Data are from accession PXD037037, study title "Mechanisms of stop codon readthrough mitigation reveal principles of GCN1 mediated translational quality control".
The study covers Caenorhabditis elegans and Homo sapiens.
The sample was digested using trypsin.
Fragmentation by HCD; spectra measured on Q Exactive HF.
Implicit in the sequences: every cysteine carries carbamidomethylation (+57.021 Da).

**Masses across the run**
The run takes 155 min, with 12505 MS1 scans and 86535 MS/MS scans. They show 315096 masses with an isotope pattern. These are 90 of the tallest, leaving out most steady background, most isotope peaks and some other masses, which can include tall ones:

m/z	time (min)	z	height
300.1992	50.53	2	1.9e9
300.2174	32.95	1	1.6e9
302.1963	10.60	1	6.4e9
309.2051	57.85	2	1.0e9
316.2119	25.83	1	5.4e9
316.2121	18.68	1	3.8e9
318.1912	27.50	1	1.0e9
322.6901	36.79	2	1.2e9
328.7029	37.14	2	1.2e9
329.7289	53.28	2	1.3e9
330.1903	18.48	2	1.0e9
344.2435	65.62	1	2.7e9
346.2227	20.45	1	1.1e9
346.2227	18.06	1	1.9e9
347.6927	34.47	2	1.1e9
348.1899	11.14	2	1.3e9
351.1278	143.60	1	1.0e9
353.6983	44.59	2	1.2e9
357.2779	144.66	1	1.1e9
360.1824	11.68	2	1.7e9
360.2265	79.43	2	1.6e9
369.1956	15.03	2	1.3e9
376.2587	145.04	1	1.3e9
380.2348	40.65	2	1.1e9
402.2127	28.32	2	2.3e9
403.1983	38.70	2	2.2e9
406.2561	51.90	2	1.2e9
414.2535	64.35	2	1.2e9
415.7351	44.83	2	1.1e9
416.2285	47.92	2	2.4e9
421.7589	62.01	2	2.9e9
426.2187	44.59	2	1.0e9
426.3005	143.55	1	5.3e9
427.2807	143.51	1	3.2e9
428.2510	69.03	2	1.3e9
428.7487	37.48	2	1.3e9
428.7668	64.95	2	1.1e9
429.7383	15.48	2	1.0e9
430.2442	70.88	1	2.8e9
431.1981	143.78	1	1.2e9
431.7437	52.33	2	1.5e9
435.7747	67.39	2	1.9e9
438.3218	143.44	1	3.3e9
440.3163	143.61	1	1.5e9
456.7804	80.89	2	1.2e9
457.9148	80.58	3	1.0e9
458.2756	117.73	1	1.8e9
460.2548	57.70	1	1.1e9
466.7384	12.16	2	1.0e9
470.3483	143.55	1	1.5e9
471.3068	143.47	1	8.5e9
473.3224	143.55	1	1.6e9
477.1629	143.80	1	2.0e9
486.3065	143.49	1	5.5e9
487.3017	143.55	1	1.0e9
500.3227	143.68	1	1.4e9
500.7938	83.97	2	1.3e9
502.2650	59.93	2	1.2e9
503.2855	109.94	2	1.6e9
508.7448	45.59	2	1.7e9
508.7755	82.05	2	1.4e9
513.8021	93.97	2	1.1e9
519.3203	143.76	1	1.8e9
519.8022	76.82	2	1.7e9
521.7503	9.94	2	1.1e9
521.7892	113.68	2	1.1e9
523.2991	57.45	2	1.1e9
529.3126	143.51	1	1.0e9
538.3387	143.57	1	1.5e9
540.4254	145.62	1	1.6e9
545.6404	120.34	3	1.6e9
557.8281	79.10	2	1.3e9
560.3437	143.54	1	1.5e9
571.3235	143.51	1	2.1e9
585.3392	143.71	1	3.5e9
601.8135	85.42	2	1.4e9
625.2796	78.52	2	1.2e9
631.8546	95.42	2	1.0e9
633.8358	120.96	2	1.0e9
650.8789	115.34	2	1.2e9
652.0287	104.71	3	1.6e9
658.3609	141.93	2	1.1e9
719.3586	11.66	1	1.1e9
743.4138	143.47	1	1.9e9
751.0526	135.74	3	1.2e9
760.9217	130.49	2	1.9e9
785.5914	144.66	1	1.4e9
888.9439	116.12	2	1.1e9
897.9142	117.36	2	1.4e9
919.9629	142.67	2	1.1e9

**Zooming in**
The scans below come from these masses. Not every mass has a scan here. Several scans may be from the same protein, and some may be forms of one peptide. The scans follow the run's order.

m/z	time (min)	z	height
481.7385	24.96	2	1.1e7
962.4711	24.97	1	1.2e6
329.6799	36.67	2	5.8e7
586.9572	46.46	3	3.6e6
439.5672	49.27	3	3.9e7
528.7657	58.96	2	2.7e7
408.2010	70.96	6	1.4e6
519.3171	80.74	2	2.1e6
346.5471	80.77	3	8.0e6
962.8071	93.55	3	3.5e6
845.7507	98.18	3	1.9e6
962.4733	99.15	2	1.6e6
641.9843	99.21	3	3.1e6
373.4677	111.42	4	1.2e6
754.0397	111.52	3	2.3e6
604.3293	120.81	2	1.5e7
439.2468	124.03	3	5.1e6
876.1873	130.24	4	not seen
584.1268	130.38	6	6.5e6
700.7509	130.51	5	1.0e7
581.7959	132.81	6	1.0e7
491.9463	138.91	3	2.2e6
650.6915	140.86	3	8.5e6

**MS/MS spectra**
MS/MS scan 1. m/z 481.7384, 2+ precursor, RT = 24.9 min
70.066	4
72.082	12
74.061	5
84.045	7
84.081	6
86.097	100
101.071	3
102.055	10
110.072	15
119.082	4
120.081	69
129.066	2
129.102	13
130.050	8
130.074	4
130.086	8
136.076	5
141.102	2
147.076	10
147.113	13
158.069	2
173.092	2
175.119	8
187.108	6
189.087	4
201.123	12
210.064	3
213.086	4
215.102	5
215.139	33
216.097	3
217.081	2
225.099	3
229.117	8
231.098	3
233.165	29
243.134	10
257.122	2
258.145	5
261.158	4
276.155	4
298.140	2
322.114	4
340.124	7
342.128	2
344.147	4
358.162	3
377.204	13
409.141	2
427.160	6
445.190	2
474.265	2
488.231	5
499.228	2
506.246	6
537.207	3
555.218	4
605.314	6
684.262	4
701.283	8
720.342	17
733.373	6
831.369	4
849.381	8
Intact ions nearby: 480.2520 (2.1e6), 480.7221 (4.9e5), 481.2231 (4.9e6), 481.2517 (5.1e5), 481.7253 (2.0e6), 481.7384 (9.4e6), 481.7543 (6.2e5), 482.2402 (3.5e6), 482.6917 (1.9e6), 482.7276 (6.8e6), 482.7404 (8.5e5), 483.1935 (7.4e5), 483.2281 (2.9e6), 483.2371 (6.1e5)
Proposed sequence: LEDVETEK
Confidence: very strong, 99%
Runners-up: none found
From: Glutathione-independent glyoxalase DJR-1.1 (djr-1.1, P90994)
Fragment assignments: 72.082 (Imm-V), 74.061 (Imm-T), 84.045 (Imm-E-H2O), 84.081 (Imm-K-NH3), 86.097 (Imm-L/I), 102.055 (Imm-E), 129.102 (y1-H2O), 130.086 (y1-NH3), 147.113 (y1), 187.108 (internal DV-CO), 201.123 (internal VE-CO), 213.086 (internal ET-H2O), 215.102 (internal DV), 215.139 (a2), 229.117 (internal VE), 231.098 (internal ET), 243.134 (b2), 258.145 (y2-H2O), 276.155 (y2), 344.147 (internal EDV), 358.162 (b3), 377.204 (y3), 445.190 (internal DVET), 488.231 (y4-H2O), 506.246 (y4), 605.314 (y5), 720.342 (y6), 831.369 (y7-H2O), 849.381 (y7)

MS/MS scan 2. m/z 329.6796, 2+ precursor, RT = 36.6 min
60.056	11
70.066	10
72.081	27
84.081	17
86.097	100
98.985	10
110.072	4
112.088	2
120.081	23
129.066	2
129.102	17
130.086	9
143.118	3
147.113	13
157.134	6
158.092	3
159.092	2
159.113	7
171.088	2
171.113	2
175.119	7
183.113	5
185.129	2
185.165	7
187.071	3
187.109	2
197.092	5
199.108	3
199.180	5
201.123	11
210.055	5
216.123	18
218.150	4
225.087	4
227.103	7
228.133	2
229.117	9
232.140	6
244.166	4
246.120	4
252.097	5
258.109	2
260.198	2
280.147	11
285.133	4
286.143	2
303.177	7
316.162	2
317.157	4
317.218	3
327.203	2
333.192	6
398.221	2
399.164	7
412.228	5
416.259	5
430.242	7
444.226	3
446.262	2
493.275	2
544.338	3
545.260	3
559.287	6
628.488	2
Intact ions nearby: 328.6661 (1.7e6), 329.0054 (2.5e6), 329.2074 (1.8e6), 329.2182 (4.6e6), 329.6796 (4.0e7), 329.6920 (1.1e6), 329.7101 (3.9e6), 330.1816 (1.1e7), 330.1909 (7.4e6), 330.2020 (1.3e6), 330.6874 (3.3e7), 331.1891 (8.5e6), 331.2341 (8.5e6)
Proposed sequence: unidentified

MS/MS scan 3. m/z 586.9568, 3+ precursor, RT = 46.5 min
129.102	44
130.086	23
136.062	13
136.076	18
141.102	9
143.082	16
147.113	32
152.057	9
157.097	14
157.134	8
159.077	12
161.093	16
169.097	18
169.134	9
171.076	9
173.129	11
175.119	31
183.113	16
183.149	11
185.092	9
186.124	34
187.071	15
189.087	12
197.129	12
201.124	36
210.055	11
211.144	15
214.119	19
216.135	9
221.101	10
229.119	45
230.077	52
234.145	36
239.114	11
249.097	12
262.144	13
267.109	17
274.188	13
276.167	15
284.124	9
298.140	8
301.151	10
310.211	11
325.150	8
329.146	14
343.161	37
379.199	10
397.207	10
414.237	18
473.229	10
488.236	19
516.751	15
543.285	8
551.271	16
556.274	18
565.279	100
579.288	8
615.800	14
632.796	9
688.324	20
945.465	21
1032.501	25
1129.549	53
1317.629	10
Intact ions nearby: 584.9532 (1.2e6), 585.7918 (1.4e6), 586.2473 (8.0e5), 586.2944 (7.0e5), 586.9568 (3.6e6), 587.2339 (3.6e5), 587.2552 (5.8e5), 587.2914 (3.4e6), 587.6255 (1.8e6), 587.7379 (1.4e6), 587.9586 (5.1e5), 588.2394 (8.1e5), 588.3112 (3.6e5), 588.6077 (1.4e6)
Proposed sequence: LN[+0.9840]NVSTPSGSLHTSESK
Confidence: strong, 95%
Runners-up: none found
From: Casein kinase I gamma (csnk-1, Q8WQ99)
Fragment assignments: 129.102 (y1-H2O), 130.086 (y1-NH3), 147.113 (y1), 157.097 (internal PS-CO), 161.093 (internal ST-CO), 171.076 (internal ST-H2O), 185.092 (internal PS), 186.124 (internal NV-CO), 189.087 (internal ST), 201.124 (a2), 214.119 (internal NV), 216.135 (y2-H2O), 221.101 (internal HT-H2O), 229.119 (b2), 230.077 (internal N[+0.9840]N), 234.145 (y2), 239.114 (internal HT), 301.151 (internal NVS), 325.150 (b3-H2O), 329.146 (internal N[+0.9840]NV), 343.161 (b3), 516.751 (y10++), 551.271 (y5), 556.274 (y11-H2O++), 565.279 (y11++), 579.288 (internal PSGSLH), 615.800 (y12++), 688.324 (y6), 945.465 (y9), 1032.501 (y10), 1129.549 (y11), 1317.629 (y13)

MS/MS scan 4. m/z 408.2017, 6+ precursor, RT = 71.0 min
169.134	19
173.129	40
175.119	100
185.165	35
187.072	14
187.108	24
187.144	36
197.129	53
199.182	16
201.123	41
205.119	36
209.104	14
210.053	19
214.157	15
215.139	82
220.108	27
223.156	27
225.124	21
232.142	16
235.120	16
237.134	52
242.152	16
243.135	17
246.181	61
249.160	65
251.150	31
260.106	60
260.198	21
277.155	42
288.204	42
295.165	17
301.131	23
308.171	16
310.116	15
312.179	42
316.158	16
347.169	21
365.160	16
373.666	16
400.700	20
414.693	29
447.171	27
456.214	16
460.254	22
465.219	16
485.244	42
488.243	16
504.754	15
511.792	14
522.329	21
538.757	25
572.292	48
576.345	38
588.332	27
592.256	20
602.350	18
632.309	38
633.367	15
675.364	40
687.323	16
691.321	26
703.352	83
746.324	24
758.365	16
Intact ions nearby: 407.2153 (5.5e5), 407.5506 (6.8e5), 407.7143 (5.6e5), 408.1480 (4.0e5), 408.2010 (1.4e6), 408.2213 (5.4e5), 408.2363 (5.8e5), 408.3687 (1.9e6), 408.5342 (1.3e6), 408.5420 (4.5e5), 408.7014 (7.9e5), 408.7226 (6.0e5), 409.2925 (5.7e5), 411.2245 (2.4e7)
Proposed sequence: VHAGYYHISVN[+0.9840]GHHLADYPHR
Confidence: strong, 90%
Runners-up: none found
From: Galectin (lec-10, G5EBV4)
Fragment assignments: 175.119 (y1), 205.119 (y3++), 237.134 (b2), 308.171 (b3), 310.116 (internal N[+0.9840]GH), 312.179 (y2), 414.693 (b7++), 447.171 (internal N[+0.9840]GHH), 504.754 (y8++), 572.292 (y4), 687.323 (y5), 691.321 (b6), 758.365 (y6)

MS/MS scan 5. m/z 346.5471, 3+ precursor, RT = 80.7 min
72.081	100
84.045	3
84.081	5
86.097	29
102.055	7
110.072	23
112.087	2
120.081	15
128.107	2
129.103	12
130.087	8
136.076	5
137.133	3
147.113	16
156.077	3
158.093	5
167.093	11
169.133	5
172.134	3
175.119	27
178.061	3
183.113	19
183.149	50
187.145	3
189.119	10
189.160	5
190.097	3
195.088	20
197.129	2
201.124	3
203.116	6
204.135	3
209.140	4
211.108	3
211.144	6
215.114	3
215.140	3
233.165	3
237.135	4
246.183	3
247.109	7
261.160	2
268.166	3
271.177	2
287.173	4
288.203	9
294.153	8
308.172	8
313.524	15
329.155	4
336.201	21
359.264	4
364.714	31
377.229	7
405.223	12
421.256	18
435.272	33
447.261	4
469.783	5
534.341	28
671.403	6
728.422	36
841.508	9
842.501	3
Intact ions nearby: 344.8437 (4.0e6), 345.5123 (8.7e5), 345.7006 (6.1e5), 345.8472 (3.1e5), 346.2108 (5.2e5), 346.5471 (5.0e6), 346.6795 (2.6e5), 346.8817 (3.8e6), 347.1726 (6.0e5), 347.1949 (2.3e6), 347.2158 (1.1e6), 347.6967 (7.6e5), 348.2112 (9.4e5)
Proposed sequence: VPIGHVFLR
Confidence: very strong, 99%
Runners-up: none found
From: Peptidase S26 domain-containing protein (immp-1, Q9XVD2)
Fragment assignments: 72.081 (Imm-V), 86.097 (Imm-L/I), 110.072 (Imm-H), 112.087 (Imm-R-NH3), 120.081 (Imm-F), 158.093 (y1-NH3), 167.093 (internal GH-CO), 169.133 (a2), 175.119 (y1), 183.149 (internal PI-CO), 195.088 (internal GH), 197.129 (b2), 209.140 (internal HV-CO), 211.144 (internal PI), 233.165 (internal FL-CO), 237.135 (internal HV), 261.160 (internal FL), 268.166 (internal PIG), 271.177 (y2-NH3), 288.203 (y2), 308.172 (internal IGH), 313.524 (y8+++), 336.201 (y5++), 364.714 (y6++), 405.223 (internal PIGH), 421.256 (y7++), 435.272 (y3), 469.783 (y8++), 534.341 (y4), 671.403 (y5), 728.422 (y6), 841.508 (y7)

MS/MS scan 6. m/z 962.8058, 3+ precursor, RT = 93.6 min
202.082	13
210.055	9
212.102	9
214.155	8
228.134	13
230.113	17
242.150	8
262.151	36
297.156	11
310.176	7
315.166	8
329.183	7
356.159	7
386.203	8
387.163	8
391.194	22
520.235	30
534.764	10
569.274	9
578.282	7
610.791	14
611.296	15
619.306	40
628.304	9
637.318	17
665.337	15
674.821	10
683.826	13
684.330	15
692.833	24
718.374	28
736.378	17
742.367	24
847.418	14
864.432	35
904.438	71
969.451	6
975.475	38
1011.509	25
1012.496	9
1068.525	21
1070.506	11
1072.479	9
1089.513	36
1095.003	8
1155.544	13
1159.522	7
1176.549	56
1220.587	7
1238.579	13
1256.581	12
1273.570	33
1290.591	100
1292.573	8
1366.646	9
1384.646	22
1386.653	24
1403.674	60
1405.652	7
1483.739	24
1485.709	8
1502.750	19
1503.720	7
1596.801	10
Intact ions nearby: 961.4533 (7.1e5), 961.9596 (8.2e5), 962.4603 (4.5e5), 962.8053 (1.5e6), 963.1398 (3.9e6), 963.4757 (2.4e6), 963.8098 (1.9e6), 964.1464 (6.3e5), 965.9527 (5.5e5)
Proposed sequence: VSQAAAHAQFGSTQVINSNAGEVVEESR
Confidence: very strong, 99%
Runners-up: none found
From: Casein kinase I gamma (csnk-1, Q8WQ99)
Fragment assignments: 202.082 (internal NS), 212.102 (internal TQ-H2O), 228.134 (internal QV), 230.113 (internal TQ), 262.151 (y2), 297.156 (b3-H2O), 315.166 (b3), 329.183 (internal TQV), 386.203 (b4), 387.163 (internal NSNA), 391.194 (y3), 520.235 (y4), 534.764 (b11++), 569.274 (b12-H2O++), 578.282 (b12++), 619.306 (y5), 665.337 (b7), 683.826 (b14-H2O++), 684.330 (b14-H2O++ isotope), 692.833 (b14++), 718.374 (y6), 736.378 (b8), 742.367 (b15++), 847.418 (y7), 864.432 (b9), 904.438 (y8), 975.475 (y9), 1011.509 (b10), 1068.525 (b11), 1072.479 (y10-NH3), 1089.513 (y10), 1155.544 (b12), 1159.522 (y11-NH3), 1176.549 (y11), 1238.579 (b13-H2O), 1273.570 (y12-NH3), 1290.591 (y12), 1366.646 (b14-H2O), 1384.646 (b14), 1386.653 (y13-NH3), 1403.674 (y13), 1483.739 (b15), 1485.709 (y14-NH3), 1502.750 (y14), 1596.801 (b16)

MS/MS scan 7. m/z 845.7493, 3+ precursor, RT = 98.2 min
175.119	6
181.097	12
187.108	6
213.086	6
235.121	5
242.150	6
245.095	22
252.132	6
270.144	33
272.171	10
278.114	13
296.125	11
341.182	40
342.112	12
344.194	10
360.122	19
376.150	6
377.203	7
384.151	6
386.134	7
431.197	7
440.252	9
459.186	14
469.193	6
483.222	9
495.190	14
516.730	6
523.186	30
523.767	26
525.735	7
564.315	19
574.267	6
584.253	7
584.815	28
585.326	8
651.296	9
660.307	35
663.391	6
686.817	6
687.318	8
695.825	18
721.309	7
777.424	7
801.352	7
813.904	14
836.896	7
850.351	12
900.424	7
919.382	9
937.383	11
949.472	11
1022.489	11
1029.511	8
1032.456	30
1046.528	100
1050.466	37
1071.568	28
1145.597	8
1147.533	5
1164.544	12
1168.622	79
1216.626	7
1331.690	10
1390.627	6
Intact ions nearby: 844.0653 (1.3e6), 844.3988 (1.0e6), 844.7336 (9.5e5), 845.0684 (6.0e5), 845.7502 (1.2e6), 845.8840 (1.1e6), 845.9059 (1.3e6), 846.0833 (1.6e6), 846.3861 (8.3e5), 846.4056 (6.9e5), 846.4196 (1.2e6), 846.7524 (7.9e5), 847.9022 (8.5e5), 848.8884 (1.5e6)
Proposed sequence: not identified
A peptide near this m/z would explain some peaks: M[+15.9949]PDYPPEVQQLTEK (2+), giving 245.095 (b2), 360.122 (b3), 377.203 (y3), 523.186 (b4), 1071.568 (y9), 1168.622 (y10), 1331.690 (y11)

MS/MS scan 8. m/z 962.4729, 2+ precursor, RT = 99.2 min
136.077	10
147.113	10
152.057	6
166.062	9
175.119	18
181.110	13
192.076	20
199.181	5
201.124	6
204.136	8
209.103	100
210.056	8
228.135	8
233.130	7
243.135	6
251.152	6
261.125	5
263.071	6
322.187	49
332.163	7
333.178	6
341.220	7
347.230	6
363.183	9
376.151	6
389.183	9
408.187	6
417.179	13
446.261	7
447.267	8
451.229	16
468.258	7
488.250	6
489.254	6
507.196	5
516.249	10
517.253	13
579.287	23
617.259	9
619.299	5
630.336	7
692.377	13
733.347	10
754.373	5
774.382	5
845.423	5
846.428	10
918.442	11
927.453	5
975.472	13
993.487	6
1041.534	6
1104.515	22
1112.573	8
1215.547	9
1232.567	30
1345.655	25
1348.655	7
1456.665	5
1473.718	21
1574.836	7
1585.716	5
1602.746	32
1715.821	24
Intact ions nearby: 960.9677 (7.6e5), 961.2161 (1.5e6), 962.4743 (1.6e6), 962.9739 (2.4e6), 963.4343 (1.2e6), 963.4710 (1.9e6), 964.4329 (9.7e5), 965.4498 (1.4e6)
Proposed sequence: AHLEQIQEEINQQMGR
Confidence: very strong, 99%
Runners-up: none found
From: RNA helicase (C24H12.4, O17157)
Fragment assignments: 175.119 (y1), 181.110 (a2), 209.103 (b2), 228.135 (internal IN), 243.135 (internal LE), 251.152 (internal HL), 322.187 (b3), 363.183 (y3), 451.229 (b4), 579.287 (b5), 619.299 (y5), 692.377 (b6), 733.347 (y6), 846.428 (y7), 918.442 (y15-NH3++), 975.472 (y8), 1104.515 (y9), 1215.547 (y10-NH3), 1232.567 (y10), 1345.655 (y11), 1456.665 (y12-NH3), 1473.718 (y12), 1585.716 (y13-NH3), 1602.746 (y13), 1715.821 (y14)

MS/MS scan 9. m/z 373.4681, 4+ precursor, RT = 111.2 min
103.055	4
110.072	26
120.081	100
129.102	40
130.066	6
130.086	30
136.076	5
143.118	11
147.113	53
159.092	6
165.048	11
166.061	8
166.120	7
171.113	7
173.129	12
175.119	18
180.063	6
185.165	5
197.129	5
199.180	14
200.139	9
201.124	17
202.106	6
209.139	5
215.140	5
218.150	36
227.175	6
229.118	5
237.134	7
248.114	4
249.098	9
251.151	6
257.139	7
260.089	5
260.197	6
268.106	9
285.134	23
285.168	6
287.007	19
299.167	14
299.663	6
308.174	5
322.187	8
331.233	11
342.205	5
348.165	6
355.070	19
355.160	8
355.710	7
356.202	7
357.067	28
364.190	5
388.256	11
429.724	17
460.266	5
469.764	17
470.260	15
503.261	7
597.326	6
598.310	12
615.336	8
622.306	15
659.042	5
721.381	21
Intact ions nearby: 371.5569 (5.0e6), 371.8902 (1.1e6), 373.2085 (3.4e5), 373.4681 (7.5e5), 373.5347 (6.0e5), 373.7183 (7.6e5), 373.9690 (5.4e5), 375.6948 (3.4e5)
Proposed sequence: QHVLHIIDFGLAK
Confidence: strong, 90%
Runners-up: none found
From: Casein kinase I gamma (csnk-1, Q8WQ99)
Fragment assignments: 110.072 (Imm-H), 120.081 (Imm-F), 129.102 (y1-H2O), 130.086 (y1-NH3), 143.118 (internal GL-CO), 147.113 (y1), 166.120 (y3++), 171.113 (internal GL), 199.180 (internal II-CO), 200.139 (y2-H2O), 201.124 (y2-NH3), 209.139 (internal HV-CO), 218.150 (y2), 227.175 (internal II), 229.118 (internal ID), 237.134 (internal HV), 248.114 (b2-H2O), 249.098 (b2-NH3), 251.151 (internal LH), 299.167 (b5-H2O++), 308.174 (b5++), 331.233 (y3), 342.205 (internal IID), 348.165 (b3-NH3), 355.710 (b6-H2O++), 356.202 (b6-NH3++), 388.256 (y4), 460.266 (b4-H2O), 469.764 (b8-H2O++), 470.260 (b8-NH3++), 597.326 (b5-H2O), 598.310 (b5-NH3), 615.336 (b5)

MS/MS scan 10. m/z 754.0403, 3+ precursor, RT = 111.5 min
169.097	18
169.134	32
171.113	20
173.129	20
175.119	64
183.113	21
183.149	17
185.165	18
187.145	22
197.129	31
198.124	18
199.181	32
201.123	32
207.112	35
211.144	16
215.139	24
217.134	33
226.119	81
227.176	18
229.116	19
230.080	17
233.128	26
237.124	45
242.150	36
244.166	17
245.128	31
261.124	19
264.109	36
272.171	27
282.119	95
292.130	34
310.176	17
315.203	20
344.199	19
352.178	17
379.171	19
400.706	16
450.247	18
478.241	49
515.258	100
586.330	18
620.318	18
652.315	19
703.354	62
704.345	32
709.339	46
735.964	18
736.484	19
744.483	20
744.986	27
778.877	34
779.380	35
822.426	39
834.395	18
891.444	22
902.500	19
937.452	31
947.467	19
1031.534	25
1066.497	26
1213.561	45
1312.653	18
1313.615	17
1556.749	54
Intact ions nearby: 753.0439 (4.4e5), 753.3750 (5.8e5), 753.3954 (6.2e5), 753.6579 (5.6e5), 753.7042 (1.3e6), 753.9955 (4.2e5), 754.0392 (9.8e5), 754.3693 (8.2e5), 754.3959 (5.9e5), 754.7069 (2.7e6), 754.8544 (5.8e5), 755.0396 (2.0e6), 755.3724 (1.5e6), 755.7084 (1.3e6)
Proposed sequence: SGHPVPQPFVFEDLGHPQDR via the M+1 peak
Confidence: very strong, 99%
Runners-up: none found
From: Transducer of Cdc42-dependent actin assembly protein 1 homolog (toca-1, Q19253)
Fragment assignments: 169.134 (internal PV-CO), 171.113 (internal LG), 175.119 (y1), 197.129 (internal PV), 198.124 (internal PQ-CO), 201.123 (internal DL-CO), 217.134 (internal PF-CO), 226.119 (internal PQ), 229.116 (internal DL), 245.128 (internal PF), 264.109 (b3-H2O), 282.119 (b3), 344.199 (internal PFV), 352.178 (b7++), 379.171 (b4), 400.706 (b8++), 450.247 (a5), 478.241 (b5), 515.258 (y4), 652.315 (y5), 703.354 (b7), 709.339 (y6), 778.877 (y13++), 779.380 (y13++ isotope), 822.426 (y7), 834.395 (y14-NH3++), 891.444 (y15++), 937.452 (y8), 947.467 (b9), 1066.497 (y9), 1213.561 (y10), 1556.749 (y13)

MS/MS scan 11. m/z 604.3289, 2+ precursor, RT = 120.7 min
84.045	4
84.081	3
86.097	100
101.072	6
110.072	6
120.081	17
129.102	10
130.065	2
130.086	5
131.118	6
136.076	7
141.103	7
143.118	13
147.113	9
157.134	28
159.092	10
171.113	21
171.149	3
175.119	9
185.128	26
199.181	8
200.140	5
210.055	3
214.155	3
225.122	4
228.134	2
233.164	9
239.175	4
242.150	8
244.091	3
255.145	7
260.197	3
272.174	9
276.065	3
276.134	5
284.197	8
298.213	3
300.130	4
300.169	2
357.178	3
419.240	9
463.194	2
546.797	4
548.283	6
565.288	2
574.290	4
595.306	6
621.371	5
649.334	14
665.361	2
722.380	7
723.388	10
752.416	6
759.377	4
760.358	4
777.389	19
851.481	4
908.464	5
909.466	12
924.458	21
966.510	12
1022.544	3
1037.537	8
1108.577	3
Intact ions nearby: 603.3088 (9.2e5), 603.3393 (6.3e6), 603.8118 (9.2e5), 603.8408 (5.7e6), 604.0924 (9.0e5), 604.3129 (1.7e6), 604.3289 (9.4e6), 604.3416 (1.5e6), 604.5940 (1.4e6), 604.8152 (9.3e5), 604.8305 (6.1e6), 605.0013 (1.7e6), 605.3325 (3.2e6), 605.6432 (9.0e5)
Proposed sequence: VALFQTEFPR
Confidence: very strong, 99%
Runners-up: none found
From: Female germline-specific tumor suppressor gld-1 (gld-1, Q17339)
Fragment assignments: 84.045 (Imm-E-H2O), 86.097 (Imm-L/I), 101.072 (Imm-Q), 120.081 (Imm-F), 143.118 (a2), 171.113 (b2), 175.119 (y1), 255.145 (y2-NH3), 272.174 (y2), 276.134 (internal FQ), 284.197 (b3), 419.240 (y3), 548.283 (y4), 649.334 (y5), 759.377 (y6-H2O), 760.358 (y6-NH3), 777.389 (y6), 924.458 (y7), 1037.537 (y8), 1108.577 (y9)
Probable second peptide in the scan: ALIWGQNYLK (2+), giving 147.113 (y1), 185.128 (b2), 260.197 (y2), 298.213 (b3), 665.361 (y5), 722.380 (y6), 908.464 (y7)

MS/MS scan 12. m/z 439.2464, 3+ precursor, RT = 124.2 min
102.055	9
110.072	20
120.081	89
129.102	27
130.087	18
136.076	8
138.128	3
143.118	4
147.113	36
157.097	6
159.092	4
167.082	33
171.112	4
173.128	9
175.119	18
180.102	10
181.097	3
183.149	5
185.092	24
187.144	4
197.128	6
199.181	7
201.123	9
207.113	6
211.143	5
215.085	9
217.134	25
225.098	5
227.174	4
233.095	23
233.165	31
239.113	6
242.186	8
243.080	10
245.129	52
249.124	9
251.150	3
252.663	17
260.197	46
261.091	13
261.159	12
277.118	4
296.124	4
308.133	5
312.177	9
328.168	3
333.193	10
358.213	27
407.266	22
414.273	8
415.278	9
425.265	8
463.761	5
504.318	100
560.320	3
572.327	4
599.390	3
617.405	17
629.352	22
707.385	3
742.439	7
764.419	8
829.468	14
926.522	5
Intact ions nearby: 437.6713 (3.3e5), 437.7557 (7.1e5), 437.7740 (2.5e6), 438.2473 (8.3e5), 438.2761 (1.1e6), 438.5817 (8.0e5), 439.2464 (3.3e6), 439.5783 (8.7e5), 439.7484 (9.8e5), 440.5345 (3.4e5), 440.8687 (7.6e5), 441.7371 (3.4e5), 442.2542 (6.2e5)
Proposed sequence: LFEPSLGFIHR
Confidence: very strong, 99%
Runners-up: none found
From: RING-type domain-containing protein (CELE_M70.5, O45188)
Fragment assignments: 102.055 (Imm-E), 110.072 (Imm-H), 120.081 (Imm-F), 175.119 (y1), 233.165 (a2), 261.159 (b2), 312.177 (y2), 425.265 (y3), 463.761 (y8++), 572.327 (y4), 629.352 (y5), 742.439 (y6), 829.468 (y7), 926.522 (y8)

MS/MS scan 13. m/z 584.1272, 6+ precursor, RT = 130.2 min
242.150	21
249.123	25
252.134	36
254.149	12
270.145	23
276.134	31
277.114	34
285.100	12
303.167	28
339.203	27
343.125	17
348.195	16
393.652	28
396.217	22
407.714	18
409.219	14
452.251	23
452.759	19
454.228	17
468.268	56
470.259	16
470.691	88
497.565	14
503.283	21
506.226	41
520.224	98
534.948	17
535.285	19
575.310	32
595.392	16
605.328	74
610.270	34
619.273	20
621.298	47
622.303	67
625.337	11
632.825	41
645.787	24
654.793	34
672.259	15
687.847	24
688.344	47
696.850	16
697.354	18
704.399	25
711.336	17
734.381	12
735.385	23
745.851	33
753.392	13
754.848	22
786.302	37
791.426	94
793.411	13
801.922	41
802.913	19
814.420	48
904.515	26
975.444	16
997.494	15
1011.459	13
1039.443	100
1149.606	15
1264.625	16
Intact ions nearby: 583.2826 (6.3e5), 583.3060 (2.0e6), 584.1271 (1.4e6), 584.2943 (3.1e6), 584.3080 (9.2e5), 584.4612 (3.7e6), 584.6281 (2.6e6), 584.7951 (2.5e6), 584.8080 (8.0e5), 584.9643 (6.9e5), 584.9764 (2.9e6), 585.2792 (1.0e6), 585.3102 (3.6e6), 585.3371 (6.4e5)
Proposed sequence: M[+15.9949]HSYHNPGVPTALSIFEPLQDGSTISVHGHVR
Confidence: very strong, 99%
Runners-up: none found
From: Galectin (lec-10, G5EBV4)
Fragment assignments: 242.150 (internal LQ), 252.134 (internal PTA-H2O), 254.149 (internal PGV), 270.145 (internal PTA), 285.100 (b2), 303.167 (y5++), 339.203 (internal PLQ), 393.652 (b6++), 396.217 (y7++), 452.251 (internal PGVPT), 452.759 (y8++), 454.228 (internal PLQD), 468.268 (y4), 470.259 (internal PTALS), 470.691 (b8++), 503.283 (y9++), 520.224 (b9++), 534.948 (y15+++), 535.285 (y15+++ isotope), 575.310 (y11++), 605.328 (y5), 610.270 (b11-H2O++), 619.273 (b11++), 632.825 (y12++), 645.787 (b12-H2O++), 654.793 (b12++), 672.259 (b5), 687.847 (y13-H2O++), 688.344 (y13-NH3++), 696.850 (y13++), 697.354 (y13++ isotope), 704.399 (y6), 711.336 (b13++), 745.851 (b14-H2O++), 753.392 (y14++), 754.848 (b14++), 786.302 (b6), 791.426 (y7), 793.411 (y15-NH3++), 801.922 (y15++), 904.515 (y8), 975.444 (b9-CH4SO), 1039.443 (b9), 1149.606 (y11), 1264.625 (y12)

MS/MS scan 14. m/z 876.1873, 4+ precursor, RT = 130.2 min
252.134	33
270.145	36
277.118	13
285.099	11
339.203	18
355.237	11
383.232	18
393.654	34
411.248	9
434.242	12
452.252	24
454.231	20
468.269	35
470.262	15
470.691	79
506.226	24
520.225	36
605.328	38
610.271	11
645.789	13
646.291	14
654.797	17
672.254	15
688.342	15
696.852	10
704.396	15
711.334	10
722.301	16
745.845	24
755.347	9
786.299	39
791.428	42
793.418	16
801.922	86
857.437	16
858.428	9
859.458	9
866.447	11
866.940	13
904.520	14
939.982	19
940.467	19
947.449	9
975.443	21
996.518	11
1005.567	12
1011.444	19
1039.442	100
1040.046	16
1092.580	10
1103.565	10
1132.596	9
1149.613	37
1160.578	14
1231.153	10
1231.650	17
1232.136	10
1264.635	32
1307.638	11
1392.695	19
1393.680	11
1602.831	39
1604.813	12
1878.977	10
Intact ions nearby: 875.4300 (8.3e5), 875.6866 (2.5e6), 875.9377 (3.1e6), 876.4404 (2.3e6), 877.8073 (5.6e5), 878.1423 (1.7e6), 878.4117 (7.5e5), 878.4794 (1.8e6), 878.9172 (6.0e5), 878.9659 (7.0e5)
Proposed sequence: M[+15.9949]HSYHNPGVPTALSIFEPLQDGSTISVHGHVR via the M+2 peak
Confidence: strong, 95%
Runners-up: none found
From: Galectin (lec-10, G5EBV4)
Fragment assignments: 252.134 (internal PTA-H2O), 270.145 (internal PTA), 277.118 (internal FE), 285.099 (b2), 339.203 (internal PLQ), 383.232 (internal PTAL), 393.654 (b6++), 411.248 (y3), 452.252 (internal PGVPT), 454.231 (internal PLQD), 468.269 (y4), 470.262 (internal PTALS), 470.691 (b8++), 520.225 (b9++), 605.328 (y5), 610.271 (b11-H2O++), 645.789 (b12-H2O++), 646.291 (b12-NH3++), 654.797 (b12++), 672.254 (b5), 688.342 (y13-NH3++), 696.852 (y13++), 704.396 (y6), 711.334 (b13++), 722.301 (b6-CH4SO), 745.845 (b14-H2O++), 786.299 (b6), 791.428 (y7), 793.418 (y15-NH3++), 801.922 (y15++), 857.437 (y16-H2O++), 866.447 (y16++), 904.520 (y8), 939.982 (y17++), 975.443 (b9-CH4SO), 996.518 (y18++), 1005.567 (y9), 1011.444 (a9), 1039.442 (b9), 1040.046 (y19++), 1092.580 (y10), 1132.596 (y11-NH3), 1149.613 (y11), 1231.153 (y23++), 1231.650 (y23++ isotope), 1264.635 (y12), 1392.695 (y13), 1602.831 (y15), 1878.977 (y17)

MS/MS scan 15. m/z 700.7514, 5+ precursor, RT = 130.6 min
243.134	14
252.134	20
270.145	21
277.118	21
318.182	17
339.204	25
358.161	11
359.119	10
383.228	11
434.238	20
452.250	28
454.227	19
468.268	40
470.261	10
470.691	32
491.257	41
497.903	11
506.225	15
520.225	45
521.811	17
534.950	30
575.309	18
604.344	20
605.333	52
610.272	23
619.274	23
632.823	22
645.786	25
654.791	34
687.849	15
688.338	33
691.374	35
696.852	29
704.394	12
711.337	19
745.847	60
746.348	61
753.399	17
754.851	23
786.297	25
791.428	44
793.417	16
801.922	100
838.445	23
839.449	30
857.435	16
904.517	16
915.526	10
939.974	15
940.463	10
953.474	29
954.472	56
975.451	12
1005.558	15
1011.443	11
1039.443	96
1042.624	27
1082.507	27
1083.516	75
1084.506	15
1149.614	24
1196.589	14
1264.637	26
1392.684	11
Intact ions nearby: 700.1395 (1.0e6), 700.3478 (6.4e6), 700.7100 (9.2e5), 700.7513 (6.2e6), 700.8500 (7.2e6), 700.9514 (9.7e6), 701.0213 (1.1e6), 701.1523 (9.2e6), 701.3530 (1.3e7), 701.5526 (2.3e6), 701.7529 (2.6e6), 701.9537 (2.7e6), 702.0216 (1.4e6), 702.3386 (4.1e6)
The same neutral mass as scan 13, at another charge and at about the same time. The peaks in common include scan 13's y11, y11++, y12, y12++, y13++, y14++, y15++ and y15+++.
Proposed sequence: M[+15.9949]HSYHNPGVPTALSIFEPLQDGSTISVHGHVR
Confidence: very strong, 99%
Runners-up: none found
From: Galectin (lec-10, G5EBV4)
Fragment assignments: 252.134 (internal PTA-H2O), 270.145 (internal PTA), 277.118 (internal FE), 339.204 (internal PLQ), 383.228 (internal PTAL), 452.250 (internal PGVPT), 454.227 (internal PLQD), 468.268 (y4), 470.261 (internal PTALS), 470.691 (b8++), 520.225 (b9++), 534.950 (y15+++), 575.309 (y11++), 605.333 (y5), 610.272 (b11-H2O++), 619.274 (b11++), 632.823 (y12++), 645.786 (b12-H2O++), 654.791 (b12++), 687.849 (y13-H2O++), 688.338 (y13-NH3++), 696.852 (y13++), 704.394 (y6), 711.337 (b13++), 745.847 (b14-H2O++), 746.348 (b14-H2O++ isotope), 753.399 (y14++), 754.851 (b14++), 786.297 (b6), 791.428 (y7), 801.922 (y15++), 857.435 (y16-H2O++), 904.517 (y8), 939.974 (y17++), 1005.558 (y9), 1011.443 (a9), 1039.443 (b9), 1149.614 (y11), 1264.637 (y12), 1392.684 (y13)

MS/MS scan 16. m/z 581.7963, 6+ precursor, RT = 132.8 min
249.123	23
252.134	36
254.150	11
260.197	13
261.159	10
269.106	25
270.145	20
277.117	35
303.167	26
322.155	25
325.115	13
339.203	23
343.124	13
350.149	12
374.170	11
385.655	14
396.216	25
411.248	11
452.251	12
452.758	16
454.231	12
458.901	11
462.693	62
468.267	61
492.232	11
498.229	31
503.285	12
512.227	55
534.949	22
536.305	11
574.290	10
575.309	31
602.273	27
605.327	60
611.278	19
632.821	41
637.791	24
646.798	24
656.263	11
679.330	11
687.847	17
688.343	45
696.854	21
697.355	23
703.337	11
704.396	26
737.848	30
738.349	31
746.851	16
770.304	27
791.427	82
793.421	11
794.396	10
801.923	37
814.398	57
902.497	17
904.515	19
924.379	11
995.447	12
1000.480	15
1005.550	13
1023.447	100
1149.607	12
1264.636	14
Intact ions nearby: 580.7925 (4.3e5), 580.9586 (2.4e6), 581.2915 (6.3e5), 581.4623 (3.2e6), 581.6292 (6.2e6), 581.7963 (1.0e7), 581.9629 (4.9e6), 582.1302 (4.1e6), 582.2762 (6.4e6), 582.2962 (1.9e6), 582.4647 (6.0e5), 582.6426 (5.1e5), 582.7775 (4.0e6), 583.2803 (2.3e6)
Proposed sequence: MHSYHNPGVPTALSIFEPLQDGSTISVHGHVR via the M+2 peak
Confidence: very strong, 99%
Runners-up: none found
From: Galectin (lec-10, G5EBV4)
Fragment assignments: 249.123 (internal FE-CO), 252.134 (internal PTA-H2O), 254.150 (internal PGV), 261.159 (internal IF), 269.106 (b2), 270.145 (internal PTA), 277.117 (internal FE), 303.167 (y5++), 339.203 (internal PLQ), 374.170 (b10+++), 385.655 (b6++), 396.216 (y7++), 411.248 (y3), 452.251 (internal PGVPT), 452.758 (y8++), 454.231 (internal PLQD), 462.693 (b8++), 468.267 (y4), 503.285 (y9++), 512.227 (b9++), 534.949 (y15+++), 575.309 (y11++), 602.273 (b11-H2O++), 605.327 (y5), 611.278 (b11++), 632.821 (y12++), 637.791 (b12-H2O++), 646.798 (b12++), 656.263 (b5), 687.847 (y13-H2O++), 688.343 (y13-NH3++), 696.854 (y13++), 697.355 (y13++ isotope), 703.337 (b13++), 704.396 (y6), 737.848 (b14-H2O++), 738.349 (b14-NH3++), 746.851 (b14++), 770.304 (b6), 791.427 (y7), 794.396 (b15-H2O++), 801.923 (y15++), 904.515 (y8), 924.379 (b8), 995.447 (a9), 1005.550 (y9), 1023.447 (b9), 1149.607 (y11), 1264.636 (y12)

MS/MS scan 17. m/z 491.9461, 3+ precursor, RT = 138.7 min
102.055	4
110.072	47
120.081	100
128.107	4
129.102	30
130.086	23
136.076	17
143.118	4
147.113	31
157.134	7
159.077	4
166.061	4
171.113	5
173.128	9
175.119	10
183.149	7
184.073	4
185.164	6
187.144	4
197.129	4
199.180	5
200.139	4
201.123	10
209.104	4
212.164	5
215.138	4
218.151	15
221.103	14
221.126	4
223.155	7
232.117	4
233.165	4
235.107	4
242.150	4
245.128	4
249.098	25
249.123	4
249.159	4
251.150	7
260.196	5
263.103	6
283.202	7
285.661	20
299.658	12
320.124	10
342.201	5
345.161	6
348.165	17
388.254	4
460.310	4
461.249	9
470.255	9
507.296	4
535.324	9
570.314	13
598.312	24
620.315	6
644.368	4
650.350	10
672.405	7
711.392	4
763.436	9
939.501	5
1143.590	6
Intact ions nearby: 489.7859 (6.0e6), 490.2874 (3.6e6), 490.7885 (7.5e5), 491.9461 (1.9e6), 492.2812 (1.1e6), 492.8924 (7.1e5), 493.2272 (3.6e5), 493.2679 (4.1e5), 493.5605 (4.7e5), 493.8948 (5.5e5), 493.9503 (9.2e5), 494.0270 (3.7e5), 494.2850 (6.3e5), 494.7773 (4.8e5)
Compared with scan 9, the neutral mass is about 17.03 Da lighter. The peaks in common include scan 9's y1, y2 and y4. Moved by the same mass, divided by the ion's charge: scan 9's b5 to 598.312, b5++ to 299.658.
Proposed sequence: [-17.0265]-QHVLHIIDFGLAK
Confidence: very strong, 99%
Runners-up: none found
From: Casein kinase I gamma (csnk-1, Q8WQ99)
Fragment assignments: 110.072 (Imm-H), 120.081 (Imm-F), 129.102 (y1-H2O), 130.086 (y1-NH3), 143.118 (internal GL-CO), 147.113 (y1), 171.113 (internal GL), 200.139 (y2-H2O), 201.123 (y2-NH3), 218.151 (y2), 221.103 (a2), 223.155 (internal LH-CO), 235.107 (internal DF-CO), 242.150 (internal GLA), 249.098 (b2), 251.150 (internal LH), 263.103 (internal DF), 299.658 (b5++), 320.124 (internal DFG), 342.201 (internal IID), 348.165 (b3), 388.254 (y4), 461.249 (b4), 470.255 (b8++), 507.296 (y9++), 535.324 (y5), 570.314 (a5), 598.312 (b5), 650.350 (y6), 711.392 (b6), 763.436 (y7), 939.501 (b8), 1143.590 (b10)

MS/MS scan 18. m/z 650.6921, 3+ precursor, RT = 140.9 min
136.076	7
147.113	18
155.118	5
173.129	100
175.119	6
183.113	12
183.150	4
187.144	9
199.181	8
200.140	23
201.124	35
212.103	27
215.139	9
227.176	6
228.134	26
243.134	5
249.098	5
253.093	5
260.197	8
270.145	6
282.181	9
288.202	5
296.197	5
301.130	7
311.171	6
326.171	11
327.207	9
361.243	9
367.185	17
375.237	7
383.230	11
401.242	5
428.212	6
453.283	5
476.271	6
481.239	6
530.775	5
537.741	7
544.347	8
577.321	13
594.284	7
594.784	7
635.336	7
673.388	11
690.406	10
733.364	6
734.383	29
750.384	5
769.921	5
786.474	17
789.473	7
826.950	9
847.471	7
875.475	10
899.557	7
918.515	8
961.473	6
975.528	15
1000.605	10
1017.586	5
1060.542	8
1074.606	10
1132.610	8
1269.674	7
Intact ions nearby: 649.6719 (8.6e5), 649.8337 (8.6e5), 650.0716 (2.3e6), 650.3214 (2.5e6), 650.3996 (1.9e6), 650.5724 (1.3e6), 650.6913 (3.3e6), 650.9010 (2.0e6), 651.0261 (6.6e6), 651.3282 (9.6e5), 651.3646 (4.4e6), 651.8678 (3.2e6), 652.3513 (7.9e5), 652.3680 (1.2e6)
Proposed sequence: TVPNVGLHDVEVITDTLK
Confidence: very strong, 99%
Runners-up: none found
From: Rac GTPase-activating protein 1 (cyk-4, Q9XUS9)
Fragment assignments: 147.113 (y1), 173.129 (a2), 183.113 (b2-H2O), 187.144 (internal IT-CO), 201.124 (b2), 212.103 (internal PN), 215.139 (internal IT), 253.093 (internal HD), 260.197 (y2), 311.171 (internal VPN), 361.243 (y3), 476.271 (y4), 577.321 (y5), 635.336 (y11++), 690.406 (y6), 769.921 (y14++), 789.473 (y7), 826.950 (y15++), 875.475 (y16++), 918.515 (y8), 975.528 (precursor++), 1017.586 (y9), 1132.610 (y10), 1269.674 (y11)

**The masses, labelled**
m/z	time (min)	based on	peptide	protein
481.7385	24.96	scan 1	LEDVETEK	djr-1.1
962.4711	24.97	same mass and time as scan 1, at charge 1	LEDVETEK	djr-1.1
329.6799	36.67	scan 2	no label	-
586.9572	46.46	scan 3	LN[+0.9840]NVSTPSGSLHTSESK	csnk-1
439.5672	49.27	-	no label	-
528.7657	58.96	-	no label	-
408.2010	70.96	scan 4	VHAGYYHISVN[+0.9840]GHHLADYPHR	lec-10
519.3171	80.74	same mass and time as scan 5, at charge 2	VPIGHVFLR	immp-1
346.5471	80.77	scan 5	VPIGHVFLR	immp-1
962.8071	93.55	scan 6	VSQAAAHAQFGSTQVINSNAGEVVEESR	csnk-1
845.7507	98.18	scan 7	no label	-
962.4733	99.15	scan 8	AHLEQIQEEINQQMGR	C24H12.4
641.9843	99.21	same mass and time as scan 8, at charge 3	AHLEQIQEEINQQMGR	C24H12.4
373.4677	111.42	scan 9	QHVLHIIDFGLAK	csnk-1
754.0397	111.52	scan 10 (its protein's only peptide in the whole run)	SGHPVPQPFVFEDLGHPQDR via the M+1 peak	toca-1 (rests on one peptide)
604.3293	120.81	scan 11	VALFQTEFPR	gld-1
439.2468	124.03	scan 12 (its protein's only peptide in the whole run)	LFEPSLGFIHR	RING-type domain-containing protein (O45188) (rests on one peptide)
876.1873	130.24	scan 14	M[+15.9949]HSYHNPGVPTALSIFEPLQDGSTISVHGHVR via the M+2 peak	lec-10
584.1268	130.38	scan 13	M[+15.9949]HSYHNPGVPTALSIFEPLQDGSTISVHGHVR	lec-10
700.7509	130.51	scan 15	M[+15.9949]HSYHNPGVPTALSIFEPLQDGSTISVHGHVR	lec-10
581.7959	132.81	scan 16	MHSYHNPGVPTALSIFEPLQDGSTISVHGHVR via the M+2 peak	lec-10
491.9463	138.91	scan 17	[-17.0265]-QHVLHIIDFGLAK	csnk-1
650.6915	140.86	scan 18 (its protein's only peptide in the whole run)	TVPNVGLHDVEVITDTLK	cyk-4 (rests on one peptide)

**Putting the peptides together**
- Scans 3, 6, 9 and 17: 3 peptides of Casein kinase I gamma (csnk-1, Q8WQ99). These scans cover residues 163-175, 315-331 and 343-370 of its 407 residues.
- Scans 4, 13, 14, 15 and 16: 2 peptides of Galectin (lec-10, G5EBV4). These scans cover residues 1-32 and 95-115 of its 192 residues.